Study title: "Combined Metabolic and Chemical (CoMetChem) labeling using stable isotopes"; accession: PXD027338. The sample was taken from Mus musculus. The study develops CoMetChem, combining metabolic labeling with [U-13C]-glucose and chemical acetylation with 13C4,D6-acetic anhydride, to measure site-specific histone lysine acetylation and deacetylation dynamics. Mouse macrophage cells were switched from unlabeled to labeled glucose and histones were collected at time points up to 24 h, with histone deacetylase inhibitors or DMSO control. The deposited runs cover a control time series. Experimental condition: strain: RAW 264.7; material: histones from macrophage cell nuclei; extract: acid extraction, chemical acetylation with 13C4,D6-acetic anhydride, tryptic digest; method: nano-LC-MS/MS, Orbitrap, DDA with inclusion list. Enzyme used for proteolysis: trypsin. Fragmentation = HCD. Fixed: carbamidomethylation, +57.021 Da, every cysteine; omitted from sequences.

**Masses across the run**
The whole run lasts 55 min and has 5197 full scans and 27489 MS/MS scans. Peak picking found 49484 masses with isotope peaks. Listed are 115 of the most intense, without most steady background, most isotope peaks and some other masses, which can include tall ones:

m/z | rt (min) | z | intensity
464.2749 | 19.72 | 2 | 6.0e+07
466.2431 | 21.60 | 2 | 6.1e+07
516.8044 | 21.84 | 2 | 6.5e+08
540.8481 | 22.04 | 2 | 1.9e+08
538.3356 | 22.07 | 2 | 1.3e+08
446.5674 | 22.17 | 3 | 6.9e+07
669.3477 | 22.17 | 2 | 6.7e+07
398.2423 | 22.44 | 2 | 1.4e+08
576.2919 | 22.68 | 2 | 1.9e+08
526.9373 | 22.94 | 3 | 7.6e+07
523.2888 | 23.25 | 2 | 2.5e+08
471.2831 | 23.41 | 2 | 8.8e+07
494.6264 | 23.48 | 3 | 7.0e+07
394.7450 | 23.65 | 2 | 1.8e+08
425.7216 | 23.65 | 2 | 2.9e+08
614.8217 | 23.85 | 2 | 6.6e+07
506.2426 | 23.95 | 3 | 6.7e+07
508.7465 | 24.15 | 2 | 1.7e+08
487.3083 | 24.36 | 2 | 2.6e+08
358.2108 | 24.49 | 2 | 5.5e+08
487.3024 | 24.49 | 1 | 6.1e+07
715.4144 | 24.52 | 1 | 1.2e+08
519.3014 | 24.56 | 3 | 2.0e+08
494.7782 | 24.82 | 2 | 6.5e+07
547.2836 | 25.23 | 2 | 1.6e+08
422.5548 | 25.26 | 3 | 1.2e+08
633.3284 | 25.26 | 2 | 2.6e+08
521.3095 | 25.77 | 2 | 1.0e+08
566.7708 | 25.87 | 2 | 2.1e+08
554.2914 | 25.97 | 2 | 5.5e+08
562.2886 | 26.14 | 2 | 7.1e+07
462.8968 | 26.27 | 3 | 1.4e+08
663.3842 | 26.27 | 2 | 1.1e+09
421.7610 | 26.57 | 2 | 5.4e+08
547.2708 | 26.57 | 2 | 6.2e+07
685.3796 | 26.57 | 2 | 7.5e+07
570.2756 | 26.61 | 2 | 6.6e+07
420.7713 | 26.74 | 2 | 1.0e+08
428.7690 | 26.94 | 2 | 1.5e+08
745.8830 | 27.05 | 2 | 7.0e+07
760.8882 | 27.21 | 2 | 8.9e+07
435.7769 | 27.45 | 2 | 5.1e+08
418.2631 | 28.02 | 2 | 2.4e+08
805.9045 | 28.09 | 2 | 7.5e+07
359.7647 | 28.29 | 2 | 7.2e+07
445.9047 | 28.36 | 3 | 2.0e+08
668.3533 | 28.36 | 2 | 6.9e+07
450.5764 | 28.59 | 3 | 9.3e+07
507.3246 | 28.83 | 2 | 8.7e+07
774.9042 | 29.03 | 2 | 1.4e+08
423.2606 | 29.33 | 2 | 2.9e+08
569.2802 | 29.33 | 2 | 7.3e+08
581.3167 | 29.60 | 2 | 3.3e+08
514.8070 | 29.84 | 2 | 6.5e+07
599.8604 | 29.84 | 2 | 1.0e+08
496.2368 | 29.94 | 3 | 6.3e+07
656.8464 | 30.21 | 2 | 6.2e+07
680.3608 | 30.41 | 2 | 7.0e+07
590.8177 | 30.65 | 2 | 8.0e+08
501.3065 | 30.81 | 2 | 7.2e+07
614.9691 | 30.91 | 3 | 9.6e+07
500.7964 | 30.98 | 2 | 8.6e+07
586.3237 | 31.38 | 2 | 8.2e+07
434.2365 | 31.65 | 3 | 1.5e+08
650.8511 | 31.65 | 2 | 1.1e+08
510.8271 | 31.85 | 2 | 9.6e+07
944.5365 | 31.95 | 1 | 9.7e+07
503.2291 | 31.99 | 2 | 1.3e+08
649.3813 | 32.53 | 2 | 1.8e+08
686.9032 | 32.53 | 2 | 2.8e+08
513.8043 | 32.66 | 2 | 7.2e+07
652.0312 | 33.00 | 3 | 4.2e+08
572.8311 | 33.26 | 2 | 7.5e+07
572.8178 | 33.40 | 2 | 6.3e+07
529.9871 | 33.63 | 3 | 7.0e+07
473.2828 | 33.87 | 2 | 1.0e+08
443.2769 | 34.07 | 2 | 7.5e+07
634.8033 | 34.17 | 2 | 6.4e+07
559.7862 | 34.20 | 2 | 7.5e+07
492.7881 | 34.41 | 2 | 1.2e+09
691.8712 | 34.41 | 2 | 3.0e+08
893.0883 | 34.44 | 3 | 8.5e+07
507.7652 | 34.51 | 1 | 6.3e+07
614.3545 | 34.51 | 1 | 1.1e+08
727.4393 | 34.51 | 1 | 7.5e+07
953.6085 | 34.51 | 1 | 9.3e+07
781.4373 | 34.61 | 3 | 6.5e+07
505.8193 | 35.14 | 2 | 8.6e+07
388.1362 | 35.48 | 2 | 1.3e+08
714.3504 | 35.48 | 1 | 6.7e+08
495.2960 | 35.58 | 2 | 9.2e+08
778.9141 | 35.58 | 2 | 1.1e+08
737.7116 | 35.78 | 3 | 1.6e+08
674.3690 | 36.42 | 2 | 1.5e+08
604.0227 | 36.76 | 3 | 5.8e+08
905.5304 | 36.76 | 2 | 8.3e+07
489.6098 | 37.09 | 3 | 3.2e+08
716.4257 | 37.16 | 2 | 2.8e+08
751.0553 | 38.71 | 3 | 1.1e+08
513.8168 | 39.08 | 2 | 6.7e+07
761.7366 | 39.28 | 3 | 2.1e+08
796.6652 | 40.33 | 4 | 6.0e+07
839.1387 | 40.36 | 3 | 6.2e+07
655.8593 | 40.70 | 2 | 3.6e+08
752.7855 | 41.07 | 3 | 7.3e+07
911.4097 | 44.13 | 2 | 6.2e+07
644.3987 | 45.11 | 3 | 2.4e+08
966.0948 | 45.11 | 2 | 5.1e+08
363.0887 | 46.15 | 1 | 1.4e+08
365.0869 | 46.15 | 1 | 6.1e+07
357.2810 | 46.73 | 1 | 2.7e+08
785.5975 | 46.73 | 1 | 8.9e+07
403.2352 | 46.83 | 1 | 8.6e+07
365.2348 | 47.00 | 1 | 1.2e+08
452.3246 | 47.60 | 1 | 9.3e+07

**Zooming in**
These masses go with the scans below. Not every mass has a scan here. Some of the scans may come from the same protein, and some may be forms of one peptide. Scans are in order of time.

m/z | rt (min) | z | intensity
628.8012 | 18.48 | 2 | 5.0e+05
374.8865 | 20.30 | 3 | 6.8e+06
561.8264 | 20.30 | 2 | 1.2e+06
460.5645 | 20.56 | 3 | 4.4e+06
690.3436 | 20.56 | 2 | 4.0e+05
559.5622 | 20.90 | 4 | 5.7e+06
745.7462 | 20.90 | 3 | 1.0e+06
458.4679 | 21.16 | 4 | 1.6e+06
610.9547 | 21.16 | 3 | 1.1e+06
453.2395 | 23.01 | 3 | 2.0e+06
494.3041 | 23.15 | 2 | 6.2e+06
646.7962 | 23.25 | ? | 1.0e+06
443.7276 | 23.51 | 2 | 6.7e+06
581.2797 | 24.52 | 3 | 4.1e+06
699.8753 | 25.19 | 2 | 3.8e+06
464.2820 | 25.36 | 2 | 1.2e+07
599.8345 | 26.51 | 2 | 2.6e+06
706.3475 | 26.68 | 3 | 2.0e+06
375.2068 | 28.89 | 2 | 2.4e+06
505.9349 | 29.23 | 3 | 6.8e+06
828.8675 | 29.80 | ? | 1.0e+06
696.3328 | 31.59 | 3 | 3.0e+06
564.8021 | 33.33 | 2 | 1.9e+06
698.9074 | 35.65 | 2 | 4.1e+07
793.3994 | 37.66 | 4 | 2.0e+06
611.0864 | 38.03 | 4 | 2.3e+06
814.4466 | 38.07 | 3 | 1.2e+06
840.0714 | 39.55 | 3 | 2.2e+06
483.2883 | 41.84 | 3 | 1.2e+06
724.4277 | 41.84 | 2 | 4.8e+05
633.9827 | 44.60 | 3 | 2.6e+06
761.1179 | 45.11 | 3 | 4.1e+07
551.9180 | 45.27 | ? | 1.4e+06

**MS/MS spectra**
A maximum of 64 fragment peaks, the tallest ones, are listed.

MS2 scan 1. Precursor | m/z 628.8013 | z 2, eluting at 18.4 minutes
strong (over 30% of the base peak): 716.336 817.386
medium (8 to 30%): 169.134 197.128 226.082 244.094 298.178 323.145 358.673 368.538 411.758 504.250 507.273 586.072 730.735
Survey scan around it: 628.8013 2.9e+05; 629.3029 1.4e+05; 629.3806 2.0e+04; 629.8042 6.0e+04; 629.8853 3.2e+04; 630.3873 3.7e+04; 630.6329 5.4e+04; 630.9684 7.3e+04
Match: ENPVTPDQNSR
Conf.: 90%
Competing matches: none found
Protein: Proliferation marker protein Ki-67 (Mki67, E9PVX6)
Annotated peaks: {"y4": 504.250, "y6": 716.336, "y6²⁺": 358.673, "y7": 817.386, "b2": 244.094, "b2-H2O": 226.082, "int. PV-CO": 169.134, "int. PV": 197.128, "int. PVT": 298.178}

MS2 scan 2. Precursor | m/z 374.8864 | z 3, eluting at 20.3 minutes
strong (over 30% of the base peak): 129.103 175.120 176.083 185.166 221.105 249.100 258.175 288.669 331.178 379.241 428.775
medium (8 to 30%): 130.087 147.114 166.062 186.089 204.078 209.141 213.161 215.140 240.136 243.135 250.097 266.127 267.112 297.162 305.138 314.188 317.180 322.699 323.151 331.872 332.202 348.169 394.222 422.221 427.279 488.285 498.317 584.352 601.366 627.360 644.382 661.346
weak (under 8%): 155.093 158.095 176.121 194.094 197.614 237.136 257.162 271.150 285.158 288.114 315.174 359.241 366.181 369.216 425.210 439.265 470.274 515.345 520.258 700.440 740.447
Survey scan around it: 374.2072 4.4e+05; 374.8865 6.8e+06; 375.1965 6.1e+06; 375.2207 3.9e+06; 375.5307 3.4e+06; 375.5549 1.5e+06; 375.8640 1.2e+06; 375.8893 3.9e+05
Match: EHVIEALRR
Conf.: 99%
Competing matches: none found
Protein: Large ribosomal subunit protein uL16 (Rpl10, Q6ZWV3) (or a close relative)
Annotated peaks: {"y1": 175.120, "y4": 515.345, "y4²⁺": 258.175, "y5": 644.382, "y5²⁺": 322.699, "y6²⁺": 379.241, "y7²⁺": 428.775, "y8³⁺": 331.872, "b2": 267.112, "b3": 366.181, "b4²⁺": 240.136, "y1-NH3": 158.095, "y3-NH3": 427.279, "y4-NH3": 498.317, "y5-NH3": 627.360, "y5-NH3²⁺": 314.188, "y6-NH3": 740.447, "b2-H2O": 249.100, "b3-H2O": 348.169, "prec-NH3³⁺": 369.216, "int. EALR": 470.274, "y1 iso1": 176.121}

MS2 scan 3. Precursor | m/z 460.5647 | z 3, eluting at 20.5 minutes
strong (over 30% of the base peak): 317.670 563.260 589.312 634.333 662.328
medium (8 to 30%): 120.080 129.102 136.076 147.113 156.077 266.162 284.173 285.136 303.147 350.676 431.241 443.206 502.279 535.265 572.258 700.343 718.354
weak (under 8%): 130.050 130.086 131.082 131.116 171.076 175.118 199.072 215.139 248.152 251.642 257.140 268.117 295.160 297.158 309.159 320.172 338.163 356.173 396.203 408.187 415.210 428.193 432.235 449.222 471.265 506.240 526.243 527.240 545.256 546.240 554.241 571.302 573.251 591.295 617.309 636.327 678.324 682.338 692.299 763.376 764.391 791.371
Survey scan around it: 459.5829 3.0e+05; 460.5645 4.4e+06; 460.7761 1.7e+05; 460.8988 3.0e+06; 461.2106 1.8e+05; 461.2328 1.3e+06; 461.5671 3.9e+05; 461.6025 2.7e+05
Match: YREGGVESAFHK
Conf.: 99%
Competing matches: none found
Protein: Macrophage-capping protein (Capg, P24452)
Annotated peaks: {"y1": 147.113, "y2": 284.173, "y3": 431.241, "y4": 502.279, "y4²⁺": 251.642, "y5": 589.312, "y5²⁺": 295.160, "y6": 718.354, "b2": 320.172, "b3": 449.222, "b4": 506.240, "b5": 563.260, "b6": 662.328, "b7": 791.371, "y1-H2O": 129.102, "y1-NH3": 130.086, "y2-H2O": 266.162, "y5-H2O": 571.302, "y6-H2O": 700.343, "y6-H2O²⁺": 350.676, "b2-NH3": 303.147, "b5-NH3": 546.240, "a5": 535.265, "a6": 634.333, "a7": 763.376, "int. FH-CO": 257.140, "int. FH": 285.136, "int. AFH": 356.173, "int. SAFH": 443.206, "F immonium": 120.080, "Y immonium": 136.076}

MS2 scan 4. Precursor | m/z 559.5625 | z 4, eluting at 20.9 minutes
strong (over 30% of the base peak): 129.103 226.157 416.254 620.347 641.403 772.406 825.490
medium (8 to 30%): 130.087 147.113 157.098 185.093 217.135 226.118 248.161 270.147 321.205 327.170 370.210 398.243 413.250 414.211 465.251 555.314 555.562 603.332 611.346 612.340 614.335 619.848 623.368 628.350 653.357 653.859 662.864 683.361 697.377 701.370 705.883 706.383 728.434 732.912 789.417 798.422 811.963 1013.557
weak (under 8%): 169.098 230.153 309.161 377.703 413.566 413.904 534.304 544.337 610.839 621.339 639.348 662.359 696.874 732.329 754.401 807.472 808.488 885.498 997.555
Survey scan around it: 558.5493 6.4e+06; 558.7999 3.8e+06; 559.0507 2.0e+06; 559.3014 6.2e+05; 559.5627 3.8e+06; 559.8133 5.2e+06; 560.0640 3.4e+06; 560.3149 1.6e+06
Match: SGPKPFSAPKPQTSPSPKPATK
Conf.: 99%
Competing matches: none found
Protein: Adenylyl cyclase-associated protein 1 (Cap1, P40124)
Annotated peaks: {"y1": 147.113, "y2": 248.161, "y4": 416.254, "y6": 641.403, "y6²⁺": 321.205, "y7": 728.434, "y8": 825.490, "y8²⁺": 413.250, "y10": 1013.557, "y12²⁺": 619.848, "y12³⁺": 413.566, "b4": 370.210, "b6": 614.335, "b7": 701.370, "b8": 772.406, "b10": 997.555, "b13²⁺": 662.359, "b14²⁺": 705.883, "b15²⁺": 754.401, "y1-H2O": 129.103, "y1-NH3": 130.087, "y2-H2O": 230.153, "y4-H2O": 398.243, "y8-H2O": 807.472, "y12-H2O²⁺": 610.839, "b7-H2O": 683.361, "b8-H2O²⁺": 377.703, "b12-NH3²⁺": 603.332, "b13-H2O²⁺": 653.357, "b13-NH3²⁺": 653.859, "b14-H2O²⁺": 696.874, "b14-NH3²⁺": 697.377, "b16-NH3²⁺": 789.417, "prec-NH3⁴⁺": 555.314, "int. SP-CO": 157.098, "int. AP": 169.098, "int. SP": 185.093, "int. PQ": 226.118, "int. PK": 226.157, "int. PAT": 270.147, "int. PQT-H2O": 309.161, "int. PQT": 327.170, "int. PKPFSA": 628.350, "int. PKPQTS": 639.348, "y12³⁺ iso1": 413.904, "prec-NH3⁴⁺ iso1": 555.562, "b13²⁺ iso1": 662.864}

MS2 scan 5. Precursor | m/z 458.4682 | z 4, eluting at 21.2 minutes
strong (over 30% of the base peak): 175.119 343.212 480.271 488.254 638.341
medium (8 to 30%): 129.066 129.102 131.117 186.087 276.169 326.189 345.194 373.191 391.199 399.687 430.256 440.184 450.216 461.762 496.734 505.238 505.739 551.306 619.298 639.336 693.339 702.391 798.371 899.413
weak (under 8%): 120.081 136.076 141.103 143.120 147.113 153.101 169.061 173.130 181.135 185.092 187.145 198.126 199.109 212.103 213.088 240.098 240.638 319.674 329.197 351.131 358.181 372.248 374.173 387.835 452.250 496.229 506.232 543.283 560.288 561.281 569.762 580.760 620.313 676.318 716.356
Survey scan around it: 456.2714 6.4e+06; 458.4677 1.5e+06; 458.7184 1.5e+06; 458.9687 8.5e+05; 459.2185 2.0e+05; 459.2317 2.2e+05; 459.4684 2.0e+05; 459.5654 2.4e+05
Match: KFDPMGQQTCSAHPAR
Conf.: 99%
Competing matches: none found
Protein: H/ACA ribonucleoprotein complex subunit 3 (Nop10, Q9CQS2)
Annotated peaks: {"y1": 175.119, "y3": 343.212, "y4": 480.271, "y4²⁺": 240.638, "y5": 551.306, "y6": 638.341, "y6²⁺": 319.674, "y7": 798.371, "y7²⁺": 399.687, "y8": 899.413, "y8²⁺": 450.216, "b2": 276.169, "b3": 391.199, "b4": 488.254, "b5": 619.298, "b6": 676.318, "y9-H2O²⁺": 505.238, "y10-NH3²⁺": 569.762, "b3-H2O": 373.191, "b3-NH3": 374.173, "int. DP-CO": 185.092, "int. GQ": 186.087, "int. DP": 213.088, "F immonium": 120.081}

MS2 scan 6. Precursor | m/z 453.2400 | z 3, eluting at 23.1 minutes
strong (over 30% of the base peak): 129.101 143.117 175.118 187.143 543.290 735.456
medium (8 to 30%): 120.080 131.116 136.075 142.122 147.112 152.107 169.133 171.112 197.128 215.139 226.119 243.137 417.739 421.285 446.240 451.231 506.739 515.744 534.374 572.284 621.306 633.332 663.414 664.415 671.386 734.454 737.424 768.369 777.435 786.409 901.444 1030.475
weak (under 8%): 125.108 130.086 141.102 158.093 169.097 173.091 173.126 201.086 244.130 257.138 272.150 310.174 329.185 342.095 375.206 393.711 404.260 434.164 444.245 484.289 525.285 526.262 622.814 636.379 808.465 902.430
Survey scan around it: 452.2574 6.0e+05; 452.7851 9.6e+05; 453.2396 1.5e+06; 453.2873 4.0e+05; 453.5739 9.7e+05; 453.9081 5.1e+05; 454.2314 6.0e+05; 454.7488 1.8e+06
Match: LTLEDDKPAAER
Conf.: 99%
Competing matches: none found
Protein: U3 small nucleolar RNA-associated protein 18 homolog (Utp18, Q5SSI6)
Annotated peaks: {"y1": 175.118, "y3": 375.206, "y4": 446.240, "y5": 543.290, "y5²⁺": 272.150, "y6": 671.386, "y7": 786.409, "y7²⁺": 393.711, "y8": 901.444, "y8²⁺": 451.231, "y9": 1030.475, "y9²⁺": 515.744, "y11²⁺": 622.814, "b2": 215.139, "b5": 572.284, "y1-NH3": 158.093, "y5-H2O": 525.285, "y5-NH3": 526.262, "y9-H2O²⁺": 506.739, "b2-H2O": 197.128, "a2": 187.143, "int. PA-CO": 141.102, "int. PA": 169.097, "int. AE-CO": 173.091, "int. AE": 201.086, "int. LE": 243.137, "int. DK": 244.130}

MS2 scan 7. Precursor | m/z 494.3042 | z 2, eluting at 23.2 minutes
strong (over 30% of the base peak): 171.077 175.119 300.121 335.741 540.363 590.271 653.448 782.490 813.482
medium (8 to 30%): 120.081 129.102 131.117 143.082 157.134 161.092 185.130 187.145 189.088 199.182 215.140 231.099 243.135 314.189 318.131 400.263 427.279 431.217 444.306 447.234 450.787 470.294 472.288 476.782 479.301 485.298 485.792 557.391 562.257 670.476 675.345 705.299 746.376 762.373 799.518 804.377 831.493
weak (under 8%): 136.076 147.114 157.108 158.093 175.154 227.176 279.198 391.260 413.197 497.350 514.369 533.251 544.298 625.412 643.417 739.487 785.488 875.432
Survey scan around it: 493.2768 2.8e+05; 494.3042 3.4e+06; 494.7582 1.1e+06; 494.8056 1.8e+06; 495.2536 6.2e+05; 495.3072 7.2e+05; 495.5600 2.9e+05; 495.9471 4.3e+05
Match: MWLLLRR
Conf.: 85%
Competing matches: none found
Protein: Twinkle mtDNA helicase (Twnk, Q8CIW5)
Annotated peaks: {"y1": 175.119, "y3": 444.306, "y4": 557.391, "y4²⁺": 279.198, "y5": 670.476, "y5²⁺": 335.741, "b2": 318.131, "b3": 431.217, "b4": 544.298, "b6": 813.482, "y1-H2O": 157.108, "y1-NH3": 158.093, "y3-NH3": 427.279, "y4-NH3": 540.363, "y5-NH3": 653.448, "b2-H2O": 300.121, "b3-H2O": 413.197, "a6": 785.488, "prec-H2O²⁺": 485.298, "prec-NH3²⁺": 485.792, "int. LL-CO": 199.182, "int. LL": 227.176}

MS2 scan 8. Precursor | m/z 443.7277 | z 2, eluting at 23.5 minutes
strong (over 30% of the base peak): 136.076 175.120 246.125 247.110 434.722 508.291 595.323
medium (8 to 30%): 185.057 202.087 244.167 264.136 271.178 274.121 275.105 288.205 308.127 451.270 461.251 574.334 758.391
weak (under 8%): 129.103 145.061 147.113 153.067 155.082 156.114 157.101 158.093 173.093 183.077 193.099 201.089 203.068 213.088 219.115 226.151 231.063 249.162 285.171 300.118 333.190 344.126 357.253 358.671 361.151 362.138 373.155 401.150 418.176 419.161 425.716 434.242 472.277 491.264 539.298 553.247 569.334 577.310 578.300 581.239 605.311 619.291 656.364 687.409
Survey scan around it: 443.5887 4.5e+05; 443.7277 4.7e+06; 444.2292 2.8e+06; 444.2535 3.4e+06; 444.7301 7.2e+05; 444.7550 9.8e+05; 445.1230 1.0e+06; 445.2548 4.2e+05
Match: QYSGYLR
Conf.: 99%
Competing matches: none found
Protein: Lysosomal protective protein (Ctsa, P16675)
Annotated peaks: {"y1": 175.120, "y2": 288.205, "y3": 451.270, "y4": 508.291, "y5": 595.323, "y6": 758.391, "y1-NH3": 158.093, "y2-NH3": 271.178, "y3-NH3": 434.242, "y4-NH3": 491.264, "y5-H2O": 577.310, "y5-NH3": 578.300, "b2-H2O": 274.121, "b2-NH3": 275.105, "b3-H2O": 361.151, "b3-NH3": 362.138, "b4-H2O": 418.176, "b4-NH3": 419.161, "b5-H2O": 581.239, "a2": 264.136, "prec-H2O²⁺": 434.722, "int. SG": 145.061, "int. YSG": 308.127, "Y immonium": 136.076}

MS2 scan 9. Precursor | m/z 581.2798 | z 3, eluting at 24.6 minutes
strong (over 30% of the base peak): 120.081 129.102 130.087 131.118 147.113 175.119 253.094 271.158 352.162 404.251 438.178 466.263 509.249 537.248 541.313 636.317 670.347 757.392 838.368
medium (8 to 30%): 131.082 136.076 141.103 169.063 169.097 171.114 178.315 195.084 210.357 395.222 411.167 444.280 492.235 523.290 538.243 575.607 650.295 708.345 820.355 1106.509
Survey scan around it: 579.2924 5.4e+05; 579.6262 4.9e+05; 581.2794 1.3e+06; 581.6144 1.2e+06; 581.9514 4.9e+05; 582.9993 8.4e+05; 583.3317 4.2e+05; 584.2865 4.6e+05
Match: GQDHVVSDFSEHGSLK
Conf.: 99%
Competing matches: none found
Protein: Delta-1-pyrroline-5-carboxylate synthase (Aldh18a1, Q9Z110)
Annotated peaks: {"y1": 147.113, "y4": 404.251, "y5": 541.313, "y5²⁺": 271.158, "y6": 670.347, "y7": 757.392, "y10": 1106.509, "b4": 438.178, "b5": 537.248, "b6": 636.317, "b8": 838.368, "y1-H2O": 129.102, "y1-NH3": 130.087, "y5-H2O": 523.290, "b2-NH3": 169.063, "b8-H2O": 820.355, "b8-NH3²⁺": 411.167, "a5": 509.249, "prec-NH3³⁺": 575.607, "int. DH": 253.094, "int. DHV": 352.162, "F immonium": 120.081}

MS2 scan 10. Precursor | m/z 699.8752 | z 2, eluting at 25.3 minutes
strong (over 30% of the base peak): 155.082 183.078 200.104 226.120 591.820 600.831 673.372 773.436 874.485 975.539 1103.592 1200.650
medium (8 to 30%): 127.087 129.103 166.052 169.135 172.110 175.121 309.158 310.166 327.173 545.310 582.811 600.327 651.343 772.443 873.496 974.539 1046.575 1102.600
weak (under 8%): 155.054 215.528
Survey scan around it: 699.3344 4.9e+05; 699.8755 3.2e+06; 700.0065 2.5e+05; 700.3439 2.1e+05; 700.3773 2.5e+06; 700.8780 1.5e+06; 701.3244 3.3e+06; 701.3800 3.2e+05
Match: AQPGATTVQEQLR
Conf.: 99%
Competing matches: none found
Protein: 5'-3' exonuclease PLD4 (Pld4, Q8BG07)
Annotated peaks: {"y1": 175.121, "y4": 545.310, "y5": 673.372, "y6": 772.443, "y7": 873.496, "y8": 974.539, "y10": 1102.600, "y11²⁺": 600.327, "b2": 200.104, "y11-NH3²⁺": 591.820, "b2-NH3": 183.078, "a2": 172.110, "int. PGA": 226.120, "int. PGAT": 327.173}

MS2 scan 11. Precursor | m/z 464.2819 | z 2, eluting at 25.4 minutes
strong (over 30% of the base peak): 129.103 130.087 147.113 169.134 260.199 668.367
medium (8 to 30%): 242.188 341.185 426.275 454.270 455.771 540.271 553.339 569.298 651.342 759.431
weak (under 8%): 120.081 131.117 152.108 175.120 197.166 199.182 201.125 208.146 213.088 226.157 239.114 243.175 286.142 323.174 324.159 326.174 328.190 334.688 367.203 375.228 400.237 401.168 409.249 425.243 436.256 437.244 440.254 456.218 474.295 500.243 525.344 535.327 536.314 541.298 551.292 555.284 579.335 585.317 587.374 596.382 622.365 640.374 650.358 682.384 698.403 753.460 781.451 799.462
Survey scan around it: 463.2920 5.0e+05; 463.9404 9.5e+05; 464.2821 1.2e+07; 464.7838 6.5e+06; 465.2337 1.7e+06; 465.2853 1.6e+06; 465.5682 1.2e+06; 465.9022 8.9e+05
Match: KVPEVDIK
Conf.: 98%
Competing matches: none found
Protein: AHNAK nucleoprotein (Ahnak, E9Q616)
Annotated peaks: {"y1": 147.113, "y2": 260.199, "y3": 375.228, "y4": 474.295, "y7": 799.462, "y7²⁺": 400.237, "b4": 454.270, "b5": 553.339, "b6": 668.367, "b6²⁺": 334.688, "b7": 781.451, "y1-H2O": 129.103, "y1-NH3": 130.087, "y2-H2O": 242.188, "y2-NH3": 243.175, "y6-H2O": 682.384, "b4-H2O": 436.256, "b4-NH3": 437.244, "b5-H2O": 535.327, "b5-NH3": 536.314, "b6-H2O": 650.358, "b6-NH3": 651.342, "b6-NH3²⁺": 326.174, "a4": 426.275, "a5": 525.344, "a6": 640.374, "a7": 753.460, "prec-NH3²⁺": 455.771, "int. VDI": 328.190, "int. VPEV": 425.243}

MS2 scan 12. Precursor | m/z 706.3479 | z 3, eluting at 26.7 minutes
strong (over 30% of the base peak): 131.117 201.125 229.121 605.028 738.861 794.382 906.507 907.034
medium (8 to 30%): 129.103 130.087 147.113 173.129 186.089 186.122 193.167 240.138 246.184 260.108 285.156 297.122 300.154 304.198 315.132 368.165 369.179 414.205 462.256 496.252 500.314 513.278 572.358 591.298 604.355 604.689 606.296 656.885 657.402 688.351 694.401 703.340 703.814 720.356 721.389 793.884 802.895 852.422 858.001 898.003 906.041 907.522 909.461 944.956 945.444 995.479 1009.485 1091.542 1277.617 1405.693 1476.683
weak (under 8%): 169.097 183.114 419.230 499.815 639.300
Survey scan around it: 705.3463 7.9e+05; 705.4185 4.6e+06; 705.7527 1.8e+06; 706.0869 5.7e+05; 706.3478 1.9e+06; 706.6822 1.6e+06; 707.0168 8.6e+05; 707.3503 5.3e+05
Match: VEANVQAGAGEGKWEESEVK
Conf.: 99%
Competing matches: none found
Protein: AHNAK nucleoprotein (Ahnak, E9Q616)
Annotated peaks: {"y1": 147.113, "y2": 246.184, "y4": 462.256, "y5": 591.298, "y6": 720.356, "y9": 1091.542, "y11": 1277.617, "y11²⁺": 639.300, "y13": 1405.693, "y13²⁺": 703.340, "y14": 1476.683, "y14²⁺": 738.861, "y15²⁺": 802.895, "y16²⁺": 852.422, "y18²⁺": 944.956, "y19²⁺": 1009.485, "b2": 229.121, "b3": 300.154, "b4": 414.205, "b5": 513.278, "b13²⁺": 606.296, "y1-H2O": 129.103, "y1-NH3": 130.087, "y15-H2O²⁺": 793.884, "y15-NH3²⁺": 794.382, "b5-NH3": 496.252, "a2": 201.125, "int. AN": 186.089, "int. ANV": 285.156, "int. EAN-H2O": 297.122, "int. EAN": 315.132}

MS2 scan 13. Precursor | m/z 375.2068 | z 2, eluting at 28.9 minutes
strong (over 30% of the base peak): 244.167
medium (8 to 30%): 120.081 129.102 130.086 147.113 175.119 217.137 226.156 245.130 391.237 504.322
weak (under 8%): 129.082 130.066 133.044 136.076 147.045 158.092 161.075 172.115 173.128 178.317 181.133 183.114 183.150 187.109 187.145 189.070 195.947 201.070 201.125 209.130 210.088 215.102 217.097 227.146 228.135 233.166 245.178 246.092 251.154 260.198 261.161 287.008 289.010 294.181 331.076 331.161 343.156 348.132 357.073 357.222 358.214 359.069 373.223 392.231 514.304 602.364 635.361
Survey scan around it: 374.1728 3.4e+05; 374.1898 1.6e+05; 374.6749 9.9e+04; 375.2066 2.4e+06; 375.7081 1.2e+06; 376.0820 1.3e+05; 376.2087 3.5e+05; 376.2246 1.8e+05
Match: GGMLFPK
Conf.: 99%
Competing matches: none found
Protein: Beta-glucuronidase (Gusb, P12265)
Annotated peaks: {"y1": 147.113, "y2": 244.167, "y3": 391.237, "y4": 504.322, "y5": 635.361, "b3": 246.092, "y1-H2O": 129.102, "y1-NH3": 130.086, "y2-H2O": 226.156, "y3-H2O": 373.223, "int. GM-CO": 161.075, "int. GM": 189.070, "int. FP-CO": 217.137, "int. LF-CO": 233.166, "int. FP": 245.130, "int. LF": 261.161, "int. LFP": 358.214, "F immonium": 120.081}

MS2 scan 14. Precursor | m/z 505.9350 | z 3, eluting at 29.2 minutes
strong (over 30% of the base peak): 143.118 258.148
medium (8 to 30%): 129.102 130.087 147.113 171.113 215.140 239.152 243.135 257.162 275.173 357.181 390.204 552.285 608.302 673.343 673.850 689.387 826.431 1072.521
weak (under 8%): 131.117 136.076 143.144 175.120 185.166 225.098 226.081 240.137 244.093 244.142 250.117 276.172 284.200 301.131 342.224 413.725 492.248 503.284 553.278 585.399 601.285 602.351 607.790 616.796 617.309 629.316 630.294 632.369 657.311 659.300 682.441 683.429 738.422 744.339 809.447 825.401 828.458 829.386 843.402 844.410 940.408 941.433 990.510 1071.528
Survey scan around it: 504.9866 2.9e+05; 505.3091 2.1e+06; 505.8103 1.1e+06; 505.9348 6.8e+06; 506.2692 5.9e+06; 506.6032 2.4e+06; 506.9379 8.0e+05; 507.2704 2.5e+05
Match: AVLENYHSVLDQK
Conf.: 99%
Competing matches: none found
Protein: Beta-glucuronidase (Gusb, P12265)
Annotated peaks: {"y1": 147.113, "y2": 275.173, "y3": 390.204, "y4": 503.284, "y5": 602.351, "y6": 689.387, "y7": 826.431, "y7²⁺": 413.725, "y9²⁺": 552.285, "y10²⁺": 616.796, "y11²⁺": 673.343, "b2": 171.113, "b3": 284.200, "y1-H2O": 129.102, "y1-NH3": 130.087, "y2-H2O": 257.162, "y2-NH3": 258.148, "y4-H2O²⁺": 243.135, "y10-H2O²⁺": 607.790, "a2": 143.118, "int. HS": 225.098, "int. EN-H2O": 226.081, "int. EN": 244.093, "int. YH": 301.131, "int. LEN": 357.181, "Y immonium": 136.076, "y11²⁺ iso1": 673.850}

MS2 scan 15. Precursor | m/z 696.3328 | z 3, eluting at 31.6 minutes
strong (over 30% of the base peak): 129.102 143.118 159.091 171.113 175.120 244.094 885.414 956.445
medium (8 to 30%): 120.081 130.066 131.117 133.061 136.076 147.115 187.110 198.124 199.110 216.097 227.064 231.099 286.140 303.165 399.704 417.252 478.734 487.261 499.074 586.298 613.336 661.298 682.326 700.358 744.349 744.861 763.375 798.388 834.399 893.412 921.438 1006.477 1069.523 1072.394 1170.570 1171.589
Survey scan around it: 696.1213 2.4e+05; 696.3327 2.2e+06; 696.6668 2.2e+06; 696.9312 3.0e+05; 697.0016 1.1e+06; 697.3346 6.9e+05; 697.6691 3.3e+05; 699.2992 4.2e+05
Match: AVDQWSTETIASHEDIER
Conf.: 99%
Competing matches: none found
Protein: Galectin-3-binding protein (Lgals3bp, Q07797)
Annotated peaks: {"y1": 175.120, "y3": 417.252, "y6": 798.388, "y7": 885.414, "y8": 956.445, "y8²⁺": 478.734, "y9": 1069.523, "y10": 1170.570, "y13²⁺": 744.349, "b2": 171.113, "b3": 286.140, "a2": 143.118, "int. DQ-CO": 216.097, "int. TE": 231.099, "int. DQ": 244.094, "W immonium": 159.091}

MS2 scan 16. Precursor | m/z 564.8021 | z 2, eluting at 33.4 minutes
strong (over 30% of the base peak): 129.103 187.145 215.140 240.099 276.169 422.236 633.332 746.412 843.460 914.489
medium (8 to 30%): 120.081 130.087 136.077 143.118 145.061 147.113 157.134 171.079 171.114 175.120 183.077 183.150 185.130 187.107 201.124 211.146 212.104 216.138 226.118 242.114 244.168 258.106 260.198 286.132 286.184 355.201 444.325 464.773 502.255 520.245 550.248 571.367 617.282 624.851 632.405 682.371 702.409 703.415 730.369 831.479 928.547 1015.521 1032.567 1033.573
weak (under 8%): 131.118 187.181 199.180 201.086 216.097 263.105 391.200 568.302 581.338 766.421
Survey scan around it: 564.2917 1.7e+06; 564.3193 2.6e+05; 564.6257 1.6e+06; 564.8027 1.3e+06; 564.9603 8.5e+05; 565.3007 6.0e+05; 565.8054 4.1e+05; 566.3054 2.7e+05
Match: LGDPLLEDTR
Conf.: 99%
Competing matches: none found
Protein: 4-trimethylaminobutyraldehyde dehydrogenase (Aldh9a1, Q9JLJ2)
Annotated peaks: {"y1": 175.120, "y2": 276.169, "y3": 391.200, "y4": 520.245, "y5": 633.332, "y6": 746.412, "y7": 843.460, "y7²⁺": 422.236, "y9": 1015.521, "b2": 171.114, "a2": 143.118, "int. PLLED": 568.302}

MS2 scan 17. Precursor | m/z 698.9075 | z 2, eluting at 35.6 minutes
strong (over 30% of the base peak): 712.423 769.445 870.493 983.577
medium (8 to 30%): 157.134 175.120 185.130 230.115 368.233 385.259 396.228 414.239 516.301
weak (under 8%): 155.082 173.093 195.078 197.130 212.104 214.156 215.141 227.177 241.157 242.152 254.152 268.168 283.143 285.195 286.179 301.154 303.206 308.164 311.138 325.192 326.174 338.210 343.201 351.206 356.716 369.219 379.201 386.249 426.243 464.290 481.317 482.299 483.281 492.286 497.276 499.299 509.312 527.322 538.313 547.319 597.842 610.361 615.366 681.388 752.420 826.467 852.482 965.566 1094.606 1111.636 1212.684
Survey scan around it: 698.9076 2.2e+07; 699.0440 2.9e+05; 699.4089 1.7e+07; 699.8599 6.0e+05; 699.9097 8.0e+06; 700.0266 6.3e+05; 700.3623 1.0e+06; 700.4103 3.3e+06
Match: LATQLTGPVMPIR
Conf.: 99%
Competing matches: none found
Protein: Large ribosomal subunit protein eL13 (Rpl13, P47963)
Annotated peaks: {"y1": 175.120, "y3": 385.259, "y4": 516.301, "y5": 615.366, "y6": 712.423, "y6²⁺": 356.716, "y7": 769.445, "y8": 870.493, "y9": 983.577, "y10": 1111.636, "y11": 1212.684, "b2": 185.130, "b3": 286.179, "b4": 414.239, "b5": 527.322, "y3-NH3": 368.233, "y7-NH3": 752.420, "y8-H2O": 852.482, "y9-H2O": 965.566, "y10-NH3": 1094.606, "y10-H2O²⁺": 547.319, "y11-H2O²⁺": 597.842, "b3-H2O": 268.168, "b4-H2O": 396.228, "b5-H2O": 509.312, "b6-H2O": 610.361, "a2": 157.134, "int. GP": 155.082, "int. AT": 173.093, "int. PV": 197.130, "int. TQ-H2O": 212.104, "int. QL-CO": 214.156, "int. LT": 215.141, "int. TQ": 230.115, "int. QL": 242.152, "int. GPV": 254.152, "int. ATQ-H2O": 283.143, "int. ATQ": 301.154, "int. TQL-H2O": 325.192, "int. TQL": 343.201, "int. LTGP": 369.219, "int. PVMPI": 538.313}

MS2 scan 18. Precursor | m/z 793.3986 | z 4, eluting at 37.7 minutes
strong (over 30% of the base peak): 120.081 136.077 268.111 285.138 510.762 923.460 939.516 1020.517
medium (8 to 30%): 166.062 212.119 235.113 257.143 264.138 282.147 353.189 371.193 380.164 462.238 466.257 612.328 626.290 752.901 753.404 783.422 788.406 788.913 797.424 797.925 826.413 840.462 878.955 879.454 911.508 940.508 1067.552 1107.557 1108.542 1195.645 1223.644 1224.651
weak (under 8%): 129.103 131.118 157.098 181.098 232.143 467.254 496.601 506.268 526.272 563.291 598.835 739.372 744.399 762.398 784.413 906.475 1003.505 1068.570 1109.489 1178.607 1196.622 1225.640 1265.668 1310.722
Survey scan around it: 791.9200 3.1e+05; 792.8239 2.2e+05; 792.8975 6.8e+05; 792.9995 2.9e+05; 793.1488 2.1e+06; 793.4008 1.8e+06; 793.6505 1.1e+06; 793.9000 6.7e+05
Match: FHPLRGPFDGVPTTAYFSASPPSLCPHGR as its M+2 isotope
Conf.: 90%
Competing matches: none found
Protein: 5'-3' exonuclease PLD4 (Pld4, Q8BG07)
Annotated peaks: {"y2": 232.143, "y4": 466.257, "y5": 626.290, "y6": 739.372, "y7": 826.413, "y8": 923.460, "y8²⁺": 462.238, "y9": 1020.517, "y9²⁺": 510.762, "y10": 1107.557, "b2": 285.138, "b9": 1067.552, "b11": 1223.644, "b11²⁺": 612.328, "b15²⁺": 797.424, "b16²⁺": 878.955, "b14-H2O²⁺": 752.901, "b15-NH3²⁺": 788.913, "a2": 257.143, "a11": 1195.645, "prec-H2O⁴⁺": 788.406, "int. GV-CO": 129.103, "int. GV": 157.098, "int. SPP-H2O": 264.138, "int. SPP": 282.147, "F immonium": 120.081, "Y immonium": 136.077, "b14-H2O²⁺ iso1": 753.404, "b15²⁺ iso1": 797.925, "b16²⁺ iso1": 879.454, "b11 iso1": 1224.651}

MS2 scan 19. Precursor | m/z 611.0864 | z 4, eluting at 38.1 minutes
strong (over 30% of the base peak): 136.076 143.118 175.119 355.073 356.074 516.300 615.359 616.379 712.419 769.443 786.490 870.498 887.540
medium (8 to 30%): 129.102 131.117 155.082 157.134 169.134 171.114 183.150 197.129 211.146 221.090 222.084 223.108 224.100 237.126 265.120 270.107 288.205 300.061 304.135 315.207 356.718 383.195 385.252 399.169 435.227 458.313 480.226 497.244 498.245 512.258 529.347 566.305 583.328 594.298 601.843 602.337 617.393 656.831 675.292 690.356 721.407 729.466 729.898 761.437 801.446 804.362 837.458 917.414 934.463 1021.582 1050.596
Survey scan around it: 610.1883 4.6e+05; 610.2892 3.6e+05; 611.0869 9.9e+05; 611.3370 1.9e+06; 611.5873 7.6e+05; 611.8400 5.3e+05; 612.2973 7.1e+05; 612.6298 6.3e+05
Against scan 17, the neutral mass is about 1044.52 Da heavier. Shared peaks include that scan's y1, y3, y4, y5, y6, y6²⁺, y7 and y8.
Match: KGDSSAEELKLATQLTGPVMPIR
Conf.: 90%
Competing matches: none found
Protein: Large ribosomal subunit protein eL13 (Rpl13, P47963)
Annotated peaks: {"y1": 175.119, "y2": 288.205, "y3": 385.252, "y4": 516.300, "y5": 615.359, "y6": 712.419, "y6²⁺": 356.718, "y7": 769.443, "y8": 870.498, "b7": 675.292, "b9": 917.414, "b6-NH3²⁺": 265.120, "b13-H2O²⁺": 656.831}

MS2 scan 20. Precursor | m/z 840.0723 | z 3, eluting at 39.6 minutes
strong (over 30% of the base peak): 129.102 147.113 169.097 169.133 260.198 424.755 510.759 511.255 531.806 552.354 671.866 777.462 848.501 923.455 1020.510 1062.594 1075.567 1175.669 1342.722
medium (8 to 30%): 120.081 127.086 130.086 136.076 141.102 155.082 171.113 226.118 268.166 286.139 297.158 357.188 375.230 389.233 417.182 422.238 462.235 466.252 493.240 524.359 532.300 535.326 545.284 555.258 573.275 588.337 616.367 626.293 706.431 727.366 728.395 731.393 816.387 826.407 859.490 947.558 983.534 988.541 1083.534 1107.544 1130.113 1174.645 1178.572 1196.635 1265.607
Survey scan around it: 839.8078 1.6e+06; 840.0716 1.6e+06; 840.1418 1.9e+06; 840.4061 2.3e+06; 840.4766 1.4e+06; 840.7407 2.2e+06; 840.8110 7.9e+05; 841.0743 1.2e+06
Match: GPFDGVPTTAYFSASPPSLCPHGR
Conf.: 90%
Competing matches: none found
Protein: 5'-3' exonuclease PLD4 (Pld4, Q8BG07)
Annotated peaks: {"y4": 466.252, "y5": 626.293, "y7": 826.407, "y8": 923.455, "y8²⁺": 462.235, "y9": 1020.510, "y9²⁺": 510.759, "y10": 1107.544, "y11": 1178.572, "y12": 1265.607, "b2": 155.082, "b4": 417.182, "b6": 573.275, "b6-H2O": 555.258, "a2": 127.086, "F immonium": 120.081, "Y immonium": 136.076}

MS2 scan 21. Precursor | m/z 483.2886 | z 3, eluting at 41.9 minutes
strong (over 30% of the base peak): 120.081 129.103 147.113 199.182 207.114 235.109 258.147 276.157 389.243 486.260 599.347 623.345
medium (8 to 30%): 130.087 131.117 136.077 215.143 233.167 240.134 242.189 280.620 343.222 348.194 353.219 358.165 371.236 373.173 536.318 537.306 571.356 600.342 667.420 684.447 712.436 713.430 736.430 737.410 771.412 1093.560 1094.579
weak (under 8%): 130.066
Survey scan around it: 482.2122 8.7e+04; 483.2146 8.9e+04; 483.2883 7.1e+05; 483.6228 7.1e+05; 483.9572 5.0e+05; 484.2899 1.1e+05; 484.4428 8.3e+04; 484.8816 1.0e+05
Match: ILKEDILSFLEK
Conf.: 99%
Competing matches: none found
Protein: Lipoamide acyltransferase component of branched-chain alpha-keto acid dehydrogenase complex, mitochondrial (Dbt, P53395)
Annotated peaks: {"y1": 147.113, "y2": 276.157, "y3": 389.243, "y4": 536.318, "y5": 623.345, "y6": 736.430, "y9": 1093.560, "b5": 599.347, "b6": 712.436, "y1-H2O": 129.103, "y1-NH3": 130.087, "y2-H2O": 258.147, "y2-NH3²⁺": 130.066, "y3-H2O": 371.236, "a2": 199.182, "int. SF-CO": 207.114, "int. SF": 235.109, "int. LK": 242.189, "int. LSF": 348.194, "int. EDI": 358.165, "int. KED": 373.173, "int. LKED": 486.260, "F immonium": 120.081}

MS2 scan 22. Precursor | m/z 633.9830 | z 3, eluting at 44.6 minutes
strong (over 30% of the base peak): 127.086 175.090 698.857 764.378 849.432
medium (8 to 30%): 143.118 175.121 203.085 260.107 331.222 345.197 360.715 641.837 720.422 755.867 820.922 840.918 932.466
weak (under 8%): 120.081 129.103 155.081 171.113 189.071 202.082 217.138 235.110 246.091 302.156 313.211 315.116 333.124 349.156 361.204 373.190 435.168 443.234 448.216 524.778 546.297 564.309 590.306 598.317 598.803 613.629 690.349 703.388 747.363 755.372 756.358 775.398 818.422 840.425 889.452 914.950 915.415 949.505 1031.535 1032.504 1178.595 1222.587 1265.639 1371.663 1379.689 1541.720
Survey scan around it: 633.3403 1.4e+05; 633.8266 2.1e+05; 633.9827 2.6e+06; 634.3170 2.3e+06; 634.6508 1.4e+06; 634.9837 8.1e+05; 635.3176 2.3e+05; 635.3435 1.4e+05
Match: unidentified

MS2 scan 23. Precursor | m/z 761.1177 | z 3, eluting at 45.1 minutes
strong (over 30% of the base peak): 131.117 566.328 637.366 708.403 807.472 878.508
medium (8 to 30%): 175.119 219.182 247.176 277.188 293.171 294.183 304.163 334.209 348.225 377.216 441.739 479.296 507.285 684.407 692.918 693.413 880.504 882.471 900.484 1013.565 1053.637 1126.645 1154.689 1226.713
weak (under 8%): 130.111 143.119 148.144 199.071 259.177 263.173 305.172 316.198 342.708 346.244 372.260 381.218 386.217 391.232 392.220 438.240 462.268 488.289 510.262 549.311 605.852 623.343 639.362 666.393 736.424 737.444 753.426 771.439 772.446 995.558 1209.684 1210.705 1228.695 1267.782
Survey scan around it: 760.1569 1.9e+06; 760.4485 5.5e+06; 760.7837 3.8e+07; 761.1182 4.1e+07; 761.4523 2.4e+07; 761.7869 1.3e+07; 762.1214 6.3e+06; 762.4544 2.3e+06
Match: LTKNLQNIKTILSQVNPDLK as its M+1 isotope
Conf.: 40%
Competing matches: none found
Protein: Prolactin-5A1 (Prl5a1, Q9JII2), if the peptide is right
Annotated peaks: {"y8": 900.484, "y9": 1013.565, "y9²⁺": 507.285, "y10": 1126.645, "b9": 1053.637, "b10": 1154.689, "b11": 1267.782, "y8-H2O": 882.471, "y8-H2O²⁺": 441.739, "y9-H2O": 995.558, "y11-H2O": 1209.684}

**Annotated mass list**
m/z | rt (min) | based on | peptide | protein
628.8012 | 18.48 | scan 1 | ENPVTPDQNSR | Mki67
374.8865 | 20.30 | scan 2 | EHVIEALRR | Rpl10 (or a close relative)
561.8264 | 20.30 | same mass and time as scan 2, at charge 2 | EHVIEALRR | Rpl10 (or a close relative)
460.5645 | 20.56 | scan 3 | YREGGVESAFHK | Capg
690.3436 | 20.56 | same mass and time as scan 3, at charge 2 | YREGGVESAFHK | Capg
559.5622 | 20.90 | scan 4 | SGPKPFSAPKPQTSPSPKPATK | Cap1
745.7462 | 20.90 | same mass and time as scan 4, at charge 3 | SGPKPFSAPKPQTSPSPKPATK | Cap1
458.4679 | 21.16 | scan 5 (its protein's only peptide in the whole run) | KFDPMGQQTCSAHPAR | Nop10 (rests on one peptide)
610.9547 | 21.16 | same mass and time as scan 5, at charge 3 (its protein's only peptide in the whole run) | KFDPMGQQTCSAHPAR | Nop10 (rests on one peptide)
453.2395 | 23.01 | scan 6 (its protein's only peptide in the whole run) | LTLEDDKPAAER | Utp18 (rests on one peptide)
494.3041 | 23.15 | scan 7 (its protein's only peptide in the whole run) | MWLLLRR | Twnk (rests on one peptide)
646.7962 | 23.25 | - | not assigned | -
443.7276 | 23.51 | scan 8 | QYSGYLR | Ctsa
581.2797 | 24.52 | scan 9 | GQDHVVSDFSEHGSLK | Aldh18a1
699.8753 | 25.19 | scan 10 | AQPGATTVQEQLR | Pld4
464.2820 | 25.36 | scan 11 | KVPEVDIK | Ahnak
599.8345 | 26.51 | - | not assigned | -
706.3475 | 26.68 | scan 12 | VEANVQAGAGEGKWEESEVK | Ahnak
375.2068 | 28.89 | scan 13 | GGMLFPK | Gusb
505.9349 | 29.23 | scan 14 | AVLENYHSVLDQK | Gusb
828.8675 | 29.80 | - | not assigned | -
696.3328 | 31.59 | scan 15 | AVDQWSTETIASHEDIER | Lgals3bp
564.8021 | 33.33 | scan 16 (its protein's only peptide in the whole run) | LGDPLLEDTR | Aldh9a1 (rests on one peptide)
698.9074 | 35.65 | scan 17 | LATQLTGPVMPIR | Rpl13
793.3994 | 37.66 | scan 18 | FHPLRGPFDGVPTTAYFSASPPSLCPHGR as its M+2 isotope | Pld4
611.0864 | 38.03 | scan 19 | KGDSSAEELKLATQLTGPVMPIR | Rpl13
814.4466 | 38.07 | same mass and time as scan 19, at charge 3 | KGDSSAEELKLATQLTGPVMPIR | Rpl13
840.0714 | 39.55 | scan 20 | GPFDGVPTTAYFSASPPSLCPHGR | Pld4
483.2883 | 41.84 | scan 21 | ILKEDILSFLEK | Dbt
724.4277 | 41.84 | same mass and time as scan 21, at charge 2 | ILKEDILSFLEK | Dbt
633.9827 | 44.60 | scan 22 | not assigned | -
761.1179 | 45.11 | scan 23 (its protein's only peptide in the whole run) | LTKNLQNIKTILSQVNPDLK as its M+1 isotope (only a guess) | Prl5a1, if the peptide is right (rests on one peptide)
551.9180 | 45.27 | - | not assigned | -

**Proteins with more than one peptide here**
- Scans 10, 18 and 20: 3 peptides of 5'-3' exonuclease PLD4 (Pld4, Q8BG07). These scans cover residues 287-315 and 465-477 of its 503 residues.
- Scans 11 and 12: 2 peptides of AHNAK nucleoprotein (Ahnak, E9Q616). These scans cover residues 2595-2602 and 5460-5479 of its 5656 residues.
- Scans 13 and 14: 2 peptides of Beta-glucuronidase (Gusb, P12265). These scans cover residues 25-31 and 560-572 of its 648 residues.
- Scans 17 and 19: 2 peptides of Large ribosomal subunit protein eL13 (Rpl13, P47963). These scans cover residues 136-158 of its 211 residues.